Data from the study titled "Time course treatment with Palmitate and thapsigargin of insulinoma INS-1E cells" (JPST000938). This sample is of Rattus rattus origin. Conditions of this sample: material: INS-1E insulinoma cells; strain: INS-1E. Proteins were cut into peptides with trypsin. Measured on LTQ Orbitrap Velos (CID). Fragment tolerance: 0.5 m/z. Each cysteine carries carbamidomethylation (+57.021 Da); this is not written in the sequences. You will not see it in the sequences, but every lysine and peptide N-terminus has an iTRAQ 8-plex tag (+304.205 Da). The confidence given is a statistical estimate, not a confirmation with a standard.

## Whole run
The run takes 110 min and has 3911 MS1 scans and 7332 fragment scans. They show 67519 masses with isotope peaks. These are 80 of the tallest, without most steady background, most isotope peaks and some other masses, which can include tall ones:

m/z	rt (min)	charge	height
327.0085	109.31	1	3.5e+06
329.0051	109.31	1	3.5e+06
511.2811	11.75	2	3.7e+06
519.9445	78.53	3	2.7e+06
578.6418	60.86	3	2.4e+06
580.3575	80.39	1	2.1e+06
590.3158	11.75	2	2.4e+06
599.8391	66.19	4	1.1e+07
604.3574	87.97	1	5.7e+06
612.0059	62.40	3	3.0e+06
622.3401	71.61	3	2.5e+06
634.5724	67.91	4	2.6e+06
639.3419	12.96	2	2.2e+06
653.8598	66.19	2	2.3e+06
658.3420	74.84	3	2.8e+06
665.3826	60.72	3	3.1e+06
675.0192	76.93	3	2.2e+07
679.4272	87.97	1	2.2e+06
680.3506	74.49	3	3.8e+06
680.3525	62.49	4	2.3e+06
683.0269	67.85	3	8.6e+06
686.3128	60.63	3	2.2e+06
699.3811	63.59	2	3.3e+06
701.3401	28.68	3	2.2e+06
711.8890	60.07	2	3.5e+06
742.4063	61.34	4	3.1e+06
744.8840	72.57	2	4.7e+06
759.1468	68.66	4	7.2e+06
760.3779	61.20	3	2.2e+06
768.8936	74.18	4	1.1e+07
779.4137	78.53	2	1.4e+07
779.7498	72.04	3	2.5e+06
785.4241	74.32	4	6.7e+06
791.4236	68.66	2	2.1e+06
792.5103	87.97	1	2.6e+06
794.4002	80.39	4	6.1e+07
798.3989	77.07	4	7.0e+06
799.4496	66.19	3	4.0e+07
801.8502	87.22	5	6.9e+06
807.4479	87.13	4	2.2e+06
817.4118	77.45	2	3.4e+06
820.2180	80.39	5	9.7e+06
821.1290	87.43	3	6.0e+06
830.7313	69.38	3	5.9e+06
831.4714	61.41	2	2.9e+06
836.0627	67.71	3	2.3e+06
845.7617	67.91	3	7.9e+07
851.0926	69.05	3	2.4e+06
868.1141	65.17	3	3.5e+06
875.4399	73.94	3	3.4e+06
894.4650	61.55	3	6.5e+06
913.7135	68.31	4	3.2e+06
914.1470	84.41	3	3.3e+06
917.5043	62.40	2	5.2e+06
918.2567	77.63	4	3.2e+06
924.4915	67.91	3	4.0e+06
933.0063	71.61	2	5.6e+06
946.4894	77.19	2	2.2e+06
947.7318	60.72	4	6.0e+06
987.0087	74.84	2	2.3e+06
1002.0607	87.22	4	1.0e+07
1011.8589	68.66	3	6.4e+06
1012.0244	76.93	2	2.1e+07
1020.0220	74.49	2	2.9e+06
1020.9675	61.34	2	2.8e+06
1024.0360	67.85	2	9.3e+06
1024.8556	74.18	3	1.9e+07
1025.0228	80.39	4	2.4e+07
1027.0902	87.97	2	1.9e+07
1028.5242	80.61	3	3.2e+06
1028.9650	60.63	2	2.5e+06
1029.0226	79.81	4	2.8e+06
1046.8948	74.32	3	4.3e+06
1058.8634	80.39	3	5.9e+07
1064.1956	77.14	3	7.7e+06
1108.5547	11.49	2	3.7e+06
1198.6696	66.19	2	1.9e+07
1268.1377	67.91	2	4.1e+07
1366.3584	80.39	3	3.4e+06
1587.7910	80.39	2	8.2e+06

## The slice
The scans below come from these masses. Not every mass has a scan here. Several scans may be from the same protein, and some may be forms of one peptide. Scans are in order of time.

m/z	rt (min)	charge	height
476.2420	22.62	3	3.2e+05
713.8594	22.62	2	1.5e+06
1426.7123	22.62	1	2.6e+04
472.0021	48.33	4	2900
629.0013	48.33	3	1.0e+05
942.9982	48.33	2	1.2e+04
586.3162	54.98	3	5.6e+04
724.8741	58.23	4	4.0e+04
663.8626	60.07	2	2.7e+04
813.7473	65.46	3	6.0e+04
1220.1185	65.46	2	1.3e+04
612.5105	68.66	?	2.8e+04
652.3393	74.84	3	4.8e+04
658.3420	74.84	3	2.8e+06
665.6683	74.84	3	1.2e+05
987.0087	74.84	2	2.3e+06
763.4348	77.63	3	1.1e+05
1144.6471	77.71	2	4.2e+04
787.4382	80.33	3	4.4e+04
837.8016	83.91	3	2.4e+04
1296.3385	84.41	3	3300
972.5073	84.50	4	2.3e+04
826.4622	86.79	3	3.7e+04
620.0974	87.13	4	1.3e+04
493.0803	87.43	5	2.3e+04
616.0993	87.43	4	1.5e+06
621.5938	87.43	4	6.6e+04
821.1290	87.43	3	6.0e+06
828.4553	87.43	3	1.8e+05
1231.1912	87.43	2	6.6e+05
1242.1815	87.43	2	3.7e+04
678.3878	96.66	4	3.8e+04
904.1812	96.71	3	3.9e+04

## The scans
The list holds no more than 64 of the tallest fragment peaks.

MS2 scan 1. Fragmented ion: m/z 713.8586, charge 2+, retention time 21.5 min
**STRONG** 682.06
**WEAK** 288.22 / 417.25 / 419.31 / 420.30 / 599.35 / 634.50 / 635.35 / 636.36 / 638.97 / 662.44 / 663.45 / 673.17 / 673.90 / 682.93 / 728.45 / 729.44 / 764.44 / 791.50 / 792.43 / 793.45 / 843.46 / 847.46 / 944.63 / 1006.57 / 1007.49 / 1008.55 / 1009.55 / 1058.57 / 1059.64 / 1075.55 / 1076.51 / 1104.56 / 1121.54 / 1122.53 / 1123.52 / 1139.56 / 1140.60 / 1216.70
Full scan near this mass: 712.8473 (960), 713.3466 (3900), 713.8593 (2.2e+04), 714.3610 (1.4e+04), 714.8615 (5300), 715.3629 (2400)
Possible sequences:
1. NTDEM(ox)VELR, very strong, 99%
Annotation:
288.22 → y2
417.25 → y3
419.31 → b1
635.35 → b3
636.36 → b3 13C
764.44 → b4
792.43 → y6
793.45 → y6 13C
1008.55 → y8
1009.55 → y8 13C
1121.54 → b7-H2O
1122.53 → b7-NH3
1123.52 → b7-NH3 13C
1139.56 → b7
1140.60 → b7 13C

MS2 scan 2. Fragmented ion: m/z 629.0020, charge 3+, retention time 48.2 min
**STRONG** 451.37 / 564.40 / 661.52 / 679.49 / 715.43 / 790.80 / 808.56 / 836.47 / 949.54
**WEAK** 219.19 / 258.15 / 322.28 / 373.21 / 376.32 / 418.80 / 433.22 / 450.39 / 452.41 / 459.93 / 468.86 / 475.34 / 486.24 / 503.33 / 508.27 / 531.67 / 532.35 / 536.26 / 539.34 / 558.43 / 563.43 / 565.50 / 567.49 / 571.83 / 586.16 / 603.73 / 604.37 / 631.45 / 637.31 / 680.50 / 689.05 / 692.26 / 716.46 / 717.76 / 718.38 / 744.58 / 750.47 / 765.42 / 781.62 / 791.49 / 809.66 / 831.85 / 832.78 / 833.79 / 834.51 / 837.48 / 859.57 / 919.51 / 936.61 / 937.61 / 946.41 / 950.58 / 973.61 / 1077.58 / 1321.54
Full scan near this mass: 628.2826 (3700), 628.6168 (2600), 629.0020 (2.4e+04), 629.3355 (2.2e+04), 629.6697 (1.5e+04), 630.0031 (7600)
Possible sequences:
1. ACGGDAIQEDLK, very strong, 99%
Annotation:
376.32 → b1
418.80 → b6++
451.37 → y1
452.41 → y1 13C
468.86 → y5++
475.34 → b7++
508.27 → a2
536.26 → b2
539.34 → b8++
564.40 → y2
565.50 → y2 13C
603.73 → b9++
661.52 → b10++
679.49 → y3
680.50 → y3 13C
717.76 → b11++
765.42 → b5
791.49 → y4-NH3
808.56 → y4
809.66 → y4 13C
836.47 → b6
837.48 → b6 13C
919.51 → y5-NH3
936.61 → y5
937.61 → y5 13C
949.54 → b7
950.58 → b7 13C
1077.58 → b8
1321.54 → b10

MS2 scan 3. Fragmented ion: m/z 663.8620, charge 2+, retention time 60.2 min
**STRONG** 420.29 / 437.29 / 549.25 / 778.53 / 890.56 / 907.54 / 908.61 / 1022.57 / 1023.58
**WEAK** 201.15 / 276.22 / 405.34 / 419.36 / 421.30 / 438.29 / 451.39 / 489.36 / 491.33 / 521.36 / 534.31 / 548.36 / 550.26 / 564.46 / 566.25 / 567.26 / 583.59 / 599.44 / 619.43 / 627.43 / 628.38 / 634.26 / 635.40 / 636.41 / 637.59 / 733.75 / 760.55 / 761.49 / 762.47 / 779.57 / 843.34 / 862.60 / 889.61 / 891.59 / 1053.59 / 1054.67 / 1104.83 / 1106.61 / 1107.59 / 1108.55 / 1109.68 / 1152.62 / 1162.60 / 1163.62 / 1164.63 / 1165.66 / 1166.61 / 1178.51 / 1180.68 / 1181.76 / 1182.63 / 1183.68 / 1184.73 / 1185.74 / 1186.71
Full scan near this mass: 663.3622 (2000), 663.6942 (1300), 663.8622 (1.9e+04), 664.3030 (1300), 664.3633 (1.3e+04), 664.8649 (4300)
Possible sequences:
1. DELVEYVR, very strong, 99%
Annotation:
419.36 → y3-H2O
420.29 → b1
421.30 → b1 13C
437.29 → y3
438.29 → y3 13C
521.36 → a2
548.36 → y4-H2O
549.25 → b2
550.26 → b2 13C
566.25 → y4
567.26 → y4 13C
760.55 → y6-H2O
761.49 → b4
762.47 → b4 13C
778.53 → y6
779.57 → y6 13C
862.60 → a5
889.61 → y7-H2O
890.56 → b5
891.59 → b5 13C
907.54 → y7
908.61 → y7 13C
1053.59 → b6
1054.67 → b6 13C
1152.62 → b7

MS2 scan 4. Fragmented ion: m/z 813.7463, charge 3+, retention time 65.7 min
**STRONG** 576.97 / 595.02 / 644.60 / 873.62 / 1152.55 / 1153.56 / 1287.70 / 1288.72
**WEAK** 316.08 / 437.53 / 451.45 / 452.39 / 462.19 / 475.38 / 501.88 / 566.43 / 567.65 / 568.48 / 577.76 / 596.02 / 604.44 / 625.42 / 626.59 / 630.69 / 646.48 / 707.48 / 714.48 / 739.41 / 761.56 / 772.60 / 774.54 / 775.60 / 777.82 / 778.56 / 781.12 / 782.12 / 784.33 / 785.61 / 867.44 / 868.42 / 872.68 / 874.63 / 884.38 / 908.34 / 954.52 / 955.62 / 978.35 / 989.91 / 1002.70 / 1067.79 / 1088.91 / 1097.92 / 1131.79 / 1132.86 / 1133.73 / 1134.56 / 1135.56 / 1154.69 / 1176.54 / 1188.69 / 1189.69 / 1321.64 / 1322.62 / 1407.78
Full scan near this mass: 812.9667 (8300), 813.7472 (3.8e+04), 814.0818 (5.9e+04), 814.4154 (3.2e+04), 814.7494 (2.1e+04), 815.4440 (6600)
Possible sequences:
1. AVEGLVEEGVPTSQNYSEAR, very strong, 99%
Annotation:
462.19 → y4
475.38 → b2
566.43 → b8++
576.97 → y10++
595.02 → b9++
604.44 → b3
625.42 → y5
626.59 → y11++
644.60 → b10++
739.41 → y6
774.54 → b5
775.60 → b5 13C
867.44 → y7
868.42 → y7 13C
873.62 → b6
874.63 → b6 13C
954.52 → y8
955.62 → y8 13C
989.91 → b16++
1002.70 → b7
1097.92 → b18++
1131.79 → b8
1152.55 → y10
1153.56 → y10 13C
1188.69 → b9
1189.69 → b9 13C
1287.70 → b10
1288.72 → b10 13C

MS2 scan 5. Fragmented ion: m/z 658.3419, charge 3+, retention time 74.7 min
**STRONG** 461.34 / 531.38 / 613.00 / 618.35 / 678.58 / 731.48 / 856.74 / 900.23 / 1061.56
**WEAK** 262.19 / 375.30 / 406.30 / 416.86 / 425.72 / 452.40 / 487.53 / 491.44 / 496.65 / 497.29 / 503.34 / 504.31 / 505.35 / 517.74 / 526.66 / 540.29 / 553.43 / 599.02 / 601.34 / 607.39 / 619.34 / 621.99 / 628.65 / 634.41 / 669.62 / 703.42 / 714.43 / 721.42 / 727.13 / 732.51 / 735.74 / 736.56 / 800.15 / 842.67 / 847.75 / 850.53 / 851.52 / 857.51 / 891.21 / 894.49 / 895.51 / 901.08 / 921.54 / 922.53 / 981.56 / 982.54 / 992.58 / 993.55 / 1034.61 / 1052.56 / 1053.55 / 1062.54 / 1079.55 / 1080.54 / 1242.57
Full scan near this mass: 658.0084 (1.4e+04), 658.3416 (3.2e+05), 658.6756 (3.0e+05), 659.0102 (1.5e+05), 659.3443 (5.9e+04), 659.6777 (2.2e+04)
Possible sequences:
1. TVESEAASYLDQISR, very strong, 99%
Annotation:
262.19 → y2
375.30 → y3
406.30 → b1
461.34 → b6++
491.44 → y8++
496.65 → b7++
503.34 → y4
504.31 → y4 13C
505.35 → b2
531.38 → b8-H2O++
540.29 → b8++
553.43 → y10-H2O++
601.34 → y5-NH3
613.00 → b9-H2O++
618.35 → y5
619.34 → y5 13C
621.99 → b9++
634.41 → b3
678.58 → b10++
703.42 → b4-H2O
714.43 → y6-NH3
721.42 → b4
731.48 → y6
732.51 → y6 13C
800.15 → b12++
850.53 → b5
851.52 → b5 13C
856.74 → b13++
891.21 → b14-H2O++
894.49 → y7
895.51 → y7 13C
900.23 → b14++
921.54 → b6
922.53 → b6 13C
981.56 → y8
982.54 → y8 13C
992.58 → b7
993.55 → b7 13C
1034.61 → y9-H2O
1052.56 → y9
1053.55 → y9 13C
1061.56 → b8-H2O
1062.54 → b8-H2O 13C
1079.55 → b8
1080.54 → b8 13C
1242.57 → b9

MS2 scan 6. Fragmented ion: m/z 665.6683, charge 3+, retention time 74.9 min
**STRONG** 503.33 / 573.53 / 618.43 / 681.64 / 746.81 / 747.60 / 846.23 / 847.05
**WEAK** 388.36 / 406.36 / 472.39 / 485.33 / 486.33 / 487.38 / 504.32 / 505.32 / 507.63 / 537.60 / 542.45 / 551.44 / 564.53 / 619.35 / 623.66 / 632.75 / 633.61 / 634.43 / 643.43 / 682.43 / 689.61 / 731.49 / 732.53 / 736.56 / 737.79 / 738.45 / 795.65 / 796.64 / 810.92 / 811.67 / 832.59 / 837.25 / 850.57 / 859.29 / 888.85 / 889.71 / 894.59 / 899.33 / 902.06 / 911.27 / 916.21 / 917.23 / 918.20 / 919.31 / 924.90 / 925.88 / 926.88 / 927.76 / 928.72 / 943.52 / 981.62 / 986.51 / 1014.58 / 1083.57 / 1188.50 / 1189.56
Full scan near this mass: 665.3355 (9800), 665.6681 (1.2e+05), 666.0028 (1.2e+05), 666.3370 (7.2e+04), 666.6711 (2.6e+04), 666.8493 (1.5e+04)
Possible sequences: unknown

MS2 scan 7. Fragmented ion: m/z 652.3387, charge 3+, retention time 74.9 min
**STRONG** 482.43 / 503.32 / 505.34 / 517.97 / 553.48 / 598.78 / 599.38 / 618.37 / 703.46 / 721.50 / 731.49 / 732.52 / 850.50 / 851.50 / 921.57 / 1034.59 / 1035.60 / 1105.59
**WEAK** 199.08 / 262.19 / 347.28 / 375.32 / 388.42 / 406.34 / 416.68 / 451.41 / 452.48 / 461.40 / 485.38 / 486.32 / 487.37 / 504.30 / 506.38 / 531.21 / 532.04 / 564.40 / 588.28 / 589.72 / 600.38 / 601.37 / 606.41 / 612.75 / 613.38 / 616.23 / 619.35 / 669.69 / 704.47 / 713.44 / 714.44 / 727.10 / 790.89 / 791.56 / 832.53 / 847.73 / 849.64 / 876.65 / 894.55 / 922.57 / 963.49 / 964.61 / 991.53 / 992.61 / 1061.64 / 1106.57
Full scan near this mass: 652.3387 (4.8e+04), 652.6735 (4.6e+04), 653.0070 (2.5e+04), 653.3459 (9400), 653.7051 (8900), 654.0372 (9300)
Relative to scan 5, this peptide measures about 18.01 Da lighter. Recurring here: scan 5's b5, b6, y2, y3, y4, y5, y6 and y7. Shifted by that mass, divided by the ion's charge: that scan's b8 to 1061.64, b10++ to 669.69, b12++ to 790.89, b13++ to 847.73, y8 to 963.49.
Possible sequences:
1. TVESEAAS(-h2o)YLDQISR, strong, 90%
Annotation:
262.19 → y2
375.32 → y3
406.34 → b1
482.43 → y8++
485.38 → y4-H2O
486.32 → y4-NH3
487.37 → b2-H2O
503.32 → y4
504.30 → y4 13C
505.34 → b2
506.38 → b2 13C
517.97 → y9++
553.48 → y10++
606.41 → a3
618.37 → y5
619.35 → y5 13C
669.69 → b10++
703.46 → b4-H2O
704.47 → b4-H2O 13C
713.44 → y6-H2O
721.50 → b4
727.10 → b11++
731.49 → y6
732.52 → y6 13C
790.89 → b12++
832.53 → b5-H2O
847.73 → b13++
850.50 → b5
851.50 → b5 13C
894.55 → y7
921.57 → b6
922.57 → b6 13C
963.49 → y8
964.61 → y8 13C
1034.59 → y9
1035.60 → y9 13C
1061.64 → b8
1105.59 → y10
1106.57 → y10 13C

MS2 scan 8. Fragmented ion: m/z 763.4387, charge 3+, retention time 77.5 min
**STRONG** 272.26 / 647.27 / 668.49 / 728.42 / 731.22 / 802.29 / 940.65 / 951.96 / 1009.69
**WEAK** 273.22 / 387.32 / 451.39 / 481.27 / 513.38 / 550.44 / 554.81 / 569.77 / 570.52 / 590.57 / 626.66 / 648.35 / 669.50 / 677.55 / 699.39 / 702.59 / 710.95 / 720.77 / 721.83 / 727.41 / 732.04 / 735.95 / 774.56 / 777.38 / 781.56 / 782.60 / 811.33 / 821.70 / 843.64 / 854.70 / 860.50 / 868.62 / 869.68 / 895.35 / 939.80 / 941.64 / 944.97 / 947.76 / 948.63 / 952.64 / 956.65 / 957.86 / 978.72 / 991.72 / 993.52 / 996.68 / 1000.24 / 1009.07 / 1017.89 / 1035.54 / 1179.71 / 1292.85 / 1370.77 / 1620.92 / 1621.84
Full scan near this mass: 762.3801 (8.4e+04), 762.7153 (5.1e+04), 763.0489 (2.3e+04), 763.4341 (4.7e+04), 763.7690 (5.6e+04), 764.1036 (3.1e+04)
Possible sequences:
1. QDVPPVPAALQSLPALDPR, strong, 90%
Annotation:
272.26 → y2
387.32 → y3
590.57 → b9++
626.66 → y12++
647.27 → b10++
668.49 → y6
669.50 → y6 13C
710.95 → b11++
727.41 → b4-NH3
781.56 → y7
782.60 → y7 13C
802.29 → b13-H2O++
811.33 → b13++
821.70 → y16++
868.62 → y8
869.68 → y8 13C
895.35 → b15++
940.65 → b6
941.64 → b6 13C
951.96 → b16++
978.72 → y9-H2O
996.68 → y9
1000.24 → b17-H2O++
1009.07 → b17++
1179.71 → b9
1292.85 → b10
1620.92 → b13
1621.84 → b13 13C

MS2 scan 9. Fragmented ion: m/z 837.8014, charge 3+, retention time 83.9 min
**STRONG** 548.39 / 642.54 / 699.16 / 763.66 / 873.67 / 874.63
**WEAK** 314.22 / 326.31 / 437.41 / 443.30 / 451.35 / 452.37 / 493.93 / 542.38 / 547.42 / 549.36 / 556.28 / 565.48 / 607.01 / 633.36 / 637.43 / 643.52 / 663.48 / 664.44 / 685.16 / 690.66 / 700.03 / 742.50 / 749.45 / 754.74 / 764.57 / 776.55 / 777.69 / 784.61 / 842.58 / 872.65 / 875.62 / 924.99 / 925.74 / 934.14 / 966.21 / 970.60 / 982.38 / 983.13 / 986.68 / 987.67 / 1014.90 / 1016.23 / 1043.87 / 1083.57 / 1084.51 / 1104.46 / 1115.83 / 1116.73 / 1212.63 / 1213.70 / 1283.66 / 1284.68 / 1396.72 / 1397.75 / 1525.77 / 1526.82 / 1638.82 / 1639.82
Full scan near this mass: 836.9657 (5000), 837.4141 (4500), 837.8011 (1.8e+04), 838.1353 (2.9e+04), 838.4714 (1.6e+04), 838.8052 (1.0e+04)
Possible sequences:
1. FGQFGEIEAIELPIDPK, very strong, 99%
Annotation:
437.41 → y5++
451.35 → y1
493.93 → y6++
548.39 → y2
549.36 → y2 13C
607.01 → b8++
633.36 → b9-H2O++
637.43 → b3
642.54 → b9++
663.48 → y3
664.44 → y3 13C
699.16 → b10++
763.66 → b11++
776.55 → y4
873.67 → y5
874.63 → y5 13C
924.99 → b14++
970.60 → b6
986.68 → y6
987.67 → y6 13C
1083.57 → b7
1084.51 → b7 13C
1115.83 → y7
1116.73 → y7 13C
1212.63 → b8
1213.70 → b8 13C
1283.66 → b9
1284.68 → b9 13C
1396.72 → b10
1397.75 → b10 13C
1525.77 → b11
1526.82 → b11 13C
1638.82 → b12
1639.82 → b12 13C

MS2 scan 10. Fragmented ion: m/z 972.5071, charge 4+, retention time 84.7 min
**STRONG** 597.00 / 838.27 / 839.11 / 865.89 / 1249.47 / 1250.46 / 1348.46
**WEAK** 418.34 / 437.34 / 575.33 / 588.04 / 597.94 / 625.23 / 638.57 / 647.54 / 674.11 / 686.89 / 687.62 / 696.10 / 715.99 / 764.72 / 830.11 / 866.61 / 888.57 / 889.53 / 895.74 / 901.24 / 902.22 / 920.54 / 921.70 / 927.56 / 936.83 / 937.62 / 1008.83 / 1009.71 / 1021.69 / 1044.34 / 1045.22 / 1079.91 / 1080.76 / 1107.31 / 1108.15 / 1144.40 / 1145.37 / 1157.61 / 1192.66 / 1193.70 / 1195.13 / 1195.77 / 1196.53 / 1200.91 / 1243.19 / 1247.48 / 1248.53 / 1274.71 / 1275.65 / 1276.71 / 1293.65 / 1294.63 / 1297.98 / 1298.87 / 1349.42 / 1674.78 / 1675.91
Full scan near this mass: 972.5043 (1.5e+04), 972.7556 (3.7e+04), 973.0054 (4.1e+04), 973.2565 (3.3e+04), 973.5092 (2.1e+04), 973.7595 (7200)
Possible sequences:
1. LSRTEEGDTPPIEAALLDFPREQEALEATVER, very strong, 99%
Annotation:
418.34 → b1
575.33 → y5
597.00 → b8++
647.54 → b9++
696.10 → b10++
715.99 → y12++
764.72 → y13++
838.27 → y14++
865.89 → y23+++ or b13++
888.57 → y8
889.53 → y8 13C
895.74 → y15++
901.24 → b14++
936.83 → b15++
1008.83 → y17++
1044.34 → y18++
1079.91 → y19++
1107.31 → b18++
1144.40 → y20++
1157.61 → y31+++
1192.66 → b8
1193.70 → b8 13C
1200.91 → y21++
1249.47 → y22++
1274.71 → y11
1275.65 → b9-H2O
1293.65 → b9
1294.63 → b9 13C
1297.98 → y23++
1348.46 → y24++
1674.78 → y14
1675.91 → y14 13C

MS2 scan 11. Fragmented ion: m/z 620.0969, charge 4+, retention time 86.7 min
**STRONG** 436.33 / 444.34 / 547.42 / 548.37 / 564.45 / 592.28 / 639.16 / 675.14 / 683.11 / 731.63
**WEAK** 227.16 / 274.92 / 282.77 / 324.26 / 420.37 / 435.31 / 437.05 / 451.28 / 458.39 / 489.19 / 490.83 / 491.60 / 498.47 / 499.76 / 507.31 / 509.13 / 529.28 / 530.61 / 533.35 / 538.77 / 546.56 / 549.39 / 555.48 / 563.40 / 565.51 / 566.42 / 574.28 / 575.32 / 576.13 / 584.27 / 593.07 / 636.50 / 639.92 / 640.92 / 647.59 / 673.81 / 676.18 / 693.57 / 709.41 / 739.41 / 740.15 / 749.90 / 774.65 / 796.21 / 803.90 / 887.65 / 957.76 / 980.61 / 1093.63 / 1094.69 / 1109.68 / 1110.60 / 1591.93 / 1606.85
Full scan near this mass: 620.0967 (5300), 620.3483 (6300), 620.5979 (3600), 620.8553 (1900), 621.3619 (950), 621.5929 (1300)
Possible sequences:
1. NVFDEAILAALEPPEP(ox)K, weak, 55%
2. NVFDEAILAALEP(ox)PEPK, very weak, 15%
These differ only in where the modification sits.
Annotation (top candidate):
282.77 → y2++
444.34 → y5++
451.28 → y1
490.83 → b6++
509.13 → y6++
547.42 → y2-NH3 or b7++
564.45 → y2
636.50 → y9++
639.16 → b9++
675.14 → b10++
731.63 → b11++
749.90 → y11++
796.21 → b12++
887.65 → y5
957.76 → b15++
980.61 → y15++ or b6
1093.63 → b7
1094.69 → b7 13C

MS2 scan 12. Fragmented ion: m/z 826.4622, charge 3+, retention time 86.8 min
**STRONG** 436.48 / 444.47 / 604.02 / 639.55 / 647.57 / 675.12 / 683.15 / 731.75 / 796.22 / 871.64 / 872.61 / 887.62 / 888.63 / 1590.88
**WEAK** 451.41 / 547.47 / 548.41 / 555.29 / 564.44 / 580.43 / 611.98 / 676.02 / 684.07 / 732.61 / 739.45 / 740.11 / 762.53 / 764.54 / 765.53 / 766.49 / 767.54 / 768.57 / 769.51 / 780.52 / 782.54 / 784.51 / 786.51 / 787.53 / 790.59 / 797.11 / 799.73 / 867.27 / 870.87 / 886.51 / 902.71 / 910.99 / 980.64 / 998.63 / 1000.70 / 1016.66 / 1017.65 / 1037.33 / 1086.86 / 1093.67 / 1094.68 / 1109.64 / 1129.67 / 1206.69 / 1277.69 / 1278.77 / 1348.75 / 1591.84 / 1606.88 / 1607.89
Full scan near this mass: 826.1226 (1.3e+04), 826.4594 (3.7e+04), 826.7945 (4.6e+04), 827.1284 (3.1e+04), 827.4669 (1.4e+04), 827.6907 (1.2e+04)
Possible sequences:
1. NVFDEAILAALEPP(ox)EPK, very weak, 35%
2. NVFDEAILAALEPPEP(ox)K, very weak, 35%
3. NVFDEAILAALEP(ox)PEPK, very weak, 5%
These differ only in where the modification sits.
Annotation (top candidate):
444.47 → y5++
451.41 → y1
547.47 → b7++
548.41 → y2
604.02 → b8++
639.55 → b9++
647.57 → b3-H2O
675.12 → b10++
731.75 → b11++
762.53 → b4-H2O
780.52 → b4
790.59 → y4
796.22 → b12++
887.62 → y5
888.63 → y5 13C
998.63 → y6-H2O
1016.66 → y6
1017.65 → y6 13C
1093.67 → b7
1094.68 → b7 13C
1129.67 → y7
1206.69 → b8
1277.69 → b9
1278.77 → b9 13C
1348.75 → b10
1590.88 → b12
1591.84 → b12 13C

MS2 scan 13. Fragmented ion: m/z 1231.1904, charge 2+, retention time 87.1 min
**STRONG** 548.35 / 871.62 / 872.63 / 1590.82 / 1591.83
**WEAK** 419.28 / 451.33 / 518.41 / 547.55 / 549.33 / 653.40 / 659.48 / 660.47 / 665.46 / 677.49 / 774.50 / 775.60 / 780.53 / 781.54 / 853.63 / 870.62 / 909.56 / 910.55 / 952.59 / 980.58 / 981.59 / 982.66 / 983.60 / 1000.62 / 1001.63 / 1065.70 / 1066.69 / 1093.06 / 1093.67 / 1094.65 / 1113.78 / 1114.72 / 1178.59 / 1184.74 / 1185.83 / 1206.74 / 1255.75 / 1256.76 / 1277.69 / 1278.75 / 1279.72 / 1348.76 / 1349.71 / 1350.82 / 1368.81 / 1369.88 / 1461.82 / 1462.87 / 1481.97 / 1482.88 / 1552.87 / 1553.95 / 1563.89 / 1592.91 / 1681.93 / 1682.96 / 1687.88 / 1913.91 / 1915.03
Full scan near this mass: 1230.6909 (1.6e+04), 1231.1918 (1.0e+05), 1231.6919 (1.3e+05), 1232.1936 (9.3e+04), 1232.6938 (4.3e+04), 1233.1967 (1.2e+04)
Possible sequences:
1. NVFDEAILAALEPPEPK, very strong, 99%
Annotation:
419.28 → b1
451.33 → y1
518.41 → b2
548.35 → y2
549.33 → y2 13C
659.48 → y3-H2O
665.46 → b3
677.49 → y3
774.50 → y4
775.60 → y4 13C
780.53 → b4
781.54 → b4 13C
853.63 → y5-H2O
871.62 → y5
872.63 → y5 13C
909.56 → b5
910.55 → b5 13C
980.58 → b6
981.59 → b6 13C
982.66 → y6-H2O
1000.62 → y6
1001.63 → y6 13C
1065.70 → a7
1093.67 → b7
1094.65 → b7 13C
1113.78 → y7
1114.72 → y7 13C
1184.74 → y8
1185.83 → y8 13C
1206.74 → b8
1255.75 → y9
1256.76 → y9 13C
1277.69 → b9
1278.75 → b9 13C
1348.76 → b10
1349.71 → b10 13C
1368.81 → y10
1369.88 → y10 13C
1461.82 → b11
1462.87 → b11 13C
1590.82 → b12
1591.83 → b12 13C
1681.93 → y13
1682.96 → y13 13C
1687.88 → b13
1913.91 → b15
1915.03 → b15 13C

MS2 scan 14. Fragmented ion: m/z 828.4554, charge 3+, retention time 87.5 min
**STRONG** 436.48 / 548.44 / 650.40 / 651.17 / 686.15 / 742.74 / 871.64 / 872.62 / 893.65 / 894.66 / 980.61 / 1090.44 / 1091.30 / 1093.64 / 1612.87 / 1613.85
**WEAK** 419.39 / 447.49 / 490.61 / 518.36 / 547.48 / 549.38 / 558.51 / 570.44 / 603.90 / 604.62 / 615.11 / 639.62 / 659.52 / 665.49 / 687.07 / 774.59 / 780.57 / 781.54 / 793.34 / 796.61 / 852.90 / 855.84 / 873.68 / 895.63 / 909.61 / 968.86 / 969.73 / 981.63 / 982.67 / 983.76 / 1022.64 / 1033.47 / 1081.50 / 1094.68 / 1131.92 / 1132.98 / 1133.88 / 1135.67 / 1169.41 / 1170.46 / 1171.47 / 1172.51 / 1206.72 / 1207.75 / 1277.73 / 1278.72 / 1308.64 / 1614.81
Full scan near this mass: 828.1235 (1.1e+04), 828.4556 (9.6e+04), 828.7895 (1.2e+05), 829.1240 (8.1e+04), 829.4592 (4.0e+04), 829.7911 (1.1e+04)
Relative to scan 13, this peptide measures about 21.98 Da heavier. Recurring here: scan 13's b3, b4, b5, b6, b7, y2, y4 and y5. Shifted by that mass: scan 13's b12 to 1612.87, y6 to 1022.64, y7 to 1135.67.
Possible sequences:
1. NVFDEAILAALEPPEPK, carrying a sodium ion in place of a proton (+21.982 Da) at an undetermined site, strong, 90%
Annotation:
419.39 → b1
436.48 → y5++
518.36 → b2
547.48 → b7++
548.44 → y2
549.38 → y2 13C
603.90 → y8++ or b8++
639.62 → y9++ or b9++
659.52 → y3-H2O
665.49 → b3
774.59 → y4
780.57 → b4
781.54 → b4 13C
852.90 → y13++
855.84 → b13++
871.64 → y5
872.62 → y5 13C
909.61 → b5
968.86 → b15++
980.61 → b6
981.63 → b6 13C
1022.64 → y6
1033.47 → y16++
1093.64 → b7
1094.68 → b7 13C
1135.67 → y7
1206.72 → y8 or b8
1277.73 → y9 or b9
1612.87 → b12
1613.85 → b12 13C

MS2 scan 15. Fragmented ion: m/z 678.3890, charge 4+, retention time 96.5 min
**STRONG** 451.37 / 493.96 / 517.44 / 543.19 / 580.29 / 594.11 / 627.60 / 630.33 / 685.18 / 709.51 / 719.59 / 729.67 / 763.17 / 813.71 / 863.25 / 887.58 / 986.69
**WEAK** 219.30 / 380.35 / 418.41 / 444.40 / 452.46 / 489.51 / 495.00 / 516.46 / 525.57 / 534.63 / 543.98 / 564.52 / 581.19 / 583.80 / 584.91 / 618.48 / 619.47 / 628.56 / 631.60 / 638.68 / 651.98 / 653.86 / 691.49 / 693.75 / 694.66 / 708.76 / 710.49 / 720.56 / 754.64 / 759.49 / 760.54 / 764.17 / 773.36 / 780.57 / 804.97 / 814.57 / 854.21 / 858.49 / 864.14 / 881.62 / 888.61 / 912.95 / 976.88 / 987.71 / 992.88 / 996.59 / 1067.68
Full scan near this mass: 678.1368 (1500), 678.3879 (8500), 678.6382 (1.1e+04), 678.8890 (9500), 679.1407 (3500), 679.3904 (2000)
Possible sequences:
1. LVLEQVVTSIASVADTAEEK, very strong, 99%
Annotation:
380.35 → b4++
418.41 → b1
444.40 → b5++
451.37 → y1
452.46 → y1 13C
489.51 → a2
493.96 → b6++
517.44 → b2
580.29 → y2
581.19 → y2 13C
583.80 → y8++
594.11 → b8++
627.60 → y9++
653.86 → y10-H2O++
685.18 → b10-H2O++
691.49 → y3-H2O
709.51 → y3
710.49 → y3 13C
719.59 → y11++
729.67 → b11++
759.49 → b4
760.54 → b4 13C
763.17 → y12++
773.36 → b12++
780.57 → y4
813.71 → y13++
854.21 → y14-H2O++
863.25 → y14++
881.62 → y5
887.58 → b5
888.61 → b5 13C
912.95 → y15++
976.88 → y16++
986.69 → b6
987.71 → b6 13C
996.59 → y6
1067.68 → y7

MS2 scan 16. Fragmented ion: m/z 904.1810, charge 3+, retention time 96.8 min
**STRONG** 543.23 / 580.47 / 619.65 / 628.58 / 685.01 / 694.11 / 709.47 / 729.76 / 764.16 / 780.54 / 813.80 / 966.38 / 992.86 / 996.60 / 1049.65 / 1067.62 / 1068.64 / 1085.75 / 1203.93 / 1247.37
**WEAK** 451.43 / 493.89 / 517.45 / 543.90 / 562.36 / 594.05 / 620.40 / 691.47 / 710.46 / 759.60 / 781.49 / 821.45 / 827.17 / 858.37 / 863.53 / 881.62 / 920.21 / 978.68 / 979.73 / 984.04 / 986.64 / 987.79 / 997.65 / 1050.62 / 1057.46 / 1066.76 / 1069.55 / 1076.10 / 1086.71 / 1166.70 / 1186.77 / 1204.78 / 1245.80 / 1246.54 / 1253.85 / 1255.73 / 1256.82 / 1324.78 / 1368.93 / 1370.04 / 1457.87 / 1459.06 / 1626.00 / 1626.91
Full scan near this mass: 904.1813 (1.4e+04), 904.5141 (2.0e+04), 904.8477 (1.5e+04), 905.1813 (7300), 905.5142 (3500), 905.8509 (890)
The same neutral mass as scan 15, in a different charge state and at about the same time. The peaks in common include scan 15's b11++, y1, y2, y3, y4, y5, y6 and y7.
Possible sequences:
1. LVLEQVVTSIASVADTAEEK, very strong, 99%
Annotation:
451.43 → y1
493.89 → b6++
517.45 → b2
562.36 → y2-H2O
580.47 → y2
685.01 → b10-H2O++
691.47 → y3-H2O
694.11 → b10++
709.47 → y3
710.46 → y3 13C
729.76 → b11++
759.60 → b4
764.16 → b12-H2O++
780.54 → y4
781.49 → y4 13C
813.80 → y13++ or b13-H2O++
858.37 → b14++
881.62 → y5
966.38 → b16++
978.68 → y6-H2O
979.73 → y6-H2O 13C
986.64 → b6
987.79 → b6 13C
992.86 → b17-H2O++
996.60 → y6
997.65 → y6 13C
1049.65 → y7-H2O
1057.46 → b18-H2O++
1067.62 → y7
1068.64 → y7 13C
1085.75 → b7
1086.71 → b7 13C
1166.70 → y8
1186.77 → b8
1253.85 → y9
1324.78 → y10
1368.93 → b10-H2O
1457.87 → b11
1459.06 → b11 13C
1626.00 → y13
1626.91 → y13 13C

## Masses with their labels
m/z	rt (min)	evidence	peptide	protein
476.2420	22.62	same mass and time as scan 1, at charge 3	NTDEM(ox)VELR	Hnrnpk
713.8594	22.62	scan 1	NTDEM(ox)VELR	Hnrnpk
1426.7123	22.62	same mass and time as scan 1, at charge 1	NTDEM(ox)VELR	Hnrnpk
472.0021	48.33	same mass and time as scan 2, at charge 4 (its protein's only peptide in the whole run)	ACGGDAIQEDLK	Carmil1 (rests on one peptide)
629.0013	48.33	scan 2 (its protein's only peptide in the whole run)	ACGGDAIQEDLK	Carmil1 (rests on one peptide)
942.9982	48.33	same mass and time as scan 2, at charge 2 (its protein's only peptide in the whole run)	ACGGDAIQEDLK	Carmil1 (rests on one peptide)
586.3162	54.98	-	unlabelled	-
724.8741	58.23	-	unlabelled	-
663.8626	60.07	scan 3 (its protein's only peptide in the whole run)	DELVEYVR	Ccdc91 (rests on one peptide)
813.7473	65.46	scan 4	AVEGLVEEGVPTSQNYSEAR	Syne2
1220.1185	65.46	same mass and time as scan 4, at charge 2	AVEGLVEEGVPTSQNYSEAR	Syne2
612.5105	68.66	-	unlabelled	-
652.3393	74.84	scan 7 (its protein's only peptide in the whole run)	TVESEAAS(-h2o)YLDQISR	Psme3 (rests on one peptide)
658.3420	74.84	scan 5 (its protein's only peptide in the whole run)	TVESEAASYLDQISR	Psme3 (rests on one peptide)
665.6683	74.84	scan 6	unlabelled	-
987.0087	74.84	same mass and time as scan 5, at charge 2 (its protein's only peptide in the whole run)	TVESEAASYLDQISR	Psme3 (rests on one peptide)
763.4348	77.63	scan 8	QDVPPVPAALQSLPALDPR	Zc3h4
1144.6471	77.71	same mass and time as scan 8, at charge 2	QDVPPVPAALQSLPALDPR	Zc3h4
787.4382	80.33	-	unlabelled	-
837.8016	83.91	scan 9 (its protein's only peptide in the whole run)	FGQFGEIEAIELPIDPK	Hnrnpab (rests on one peptide)
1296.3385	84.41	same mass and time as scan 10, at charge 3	LSRTEEGDTPPIEAALLDFPREQEALEATVER	Syne2
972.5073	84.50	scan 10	LSRTEEGDTPPIEAALLDFPREQEALEATVER	Syne2
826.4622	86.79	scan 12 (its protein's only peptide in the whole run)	NVFDEAILAALEPP(ox)EPK (only a guess)	Cdc42, if the peptide is right (rests on one peptide)
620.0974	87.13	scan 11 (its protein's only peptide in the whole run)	NVFDEAILAALEPPEP(ox)K (uncertain)	Cdc42, if the peptide is right (rests on one peptide)
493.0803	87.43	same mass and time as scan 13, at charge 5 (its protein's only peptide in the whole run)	NVFDEAILAALEPPEPK	Cdc42 (rests on one peptide)
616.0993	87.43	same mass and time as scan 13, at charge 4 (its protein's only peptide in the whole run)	NVFDEAILAALEPPEPK	Cdc42 (rests on one peptide)
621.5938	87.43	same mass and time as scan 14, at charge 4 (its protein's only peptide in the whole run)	NVFDEAILAALEPPEPK with a sodium ion in place of a proton (+21.982 Da) (unlocalised)	Cdc42 (rests on one peptide)
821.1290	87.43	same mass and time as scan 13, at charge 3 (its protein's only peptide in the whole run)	NVFDEAILAALEPPEPK	Cdc42 (rests on one peptide)
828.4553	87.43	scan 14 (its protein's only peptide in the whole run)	NVFDEAILAALEPPEPK with a sodium ion in place of a proton (+21.982 Da) (unlocalised)	Cdc42 (rests on one peptide)
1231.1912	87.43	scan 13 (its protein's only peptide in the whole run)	NVFDEAILAALEPPEPK	Cdc42 (rests on one peptide)
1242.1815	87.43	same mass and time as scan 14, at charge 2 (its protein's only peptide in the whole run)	NVFDEAILAALEPPEPK plus a sodium ion in place of a proton (+21.982 Da), site not determined	Cdc42 (rests on one peptide)
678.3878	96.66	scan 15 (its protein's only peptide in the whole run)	LVLEQVVTSIASVADTAEEK	Ipo5 (rests on one peptide)
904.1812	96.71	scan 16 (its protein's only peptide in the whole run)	LVLEQVVTSIASVADTAEEK	Ipo5 (rests on one peptide)

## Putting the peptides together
- Scans 4 and 10: 2 peptides of Nesprin-2 (Syne2, A0A8I5ZNW6, Rattus norvegicus). These scans cover residues 403-422 and 4195-4226 of its 6900 residues.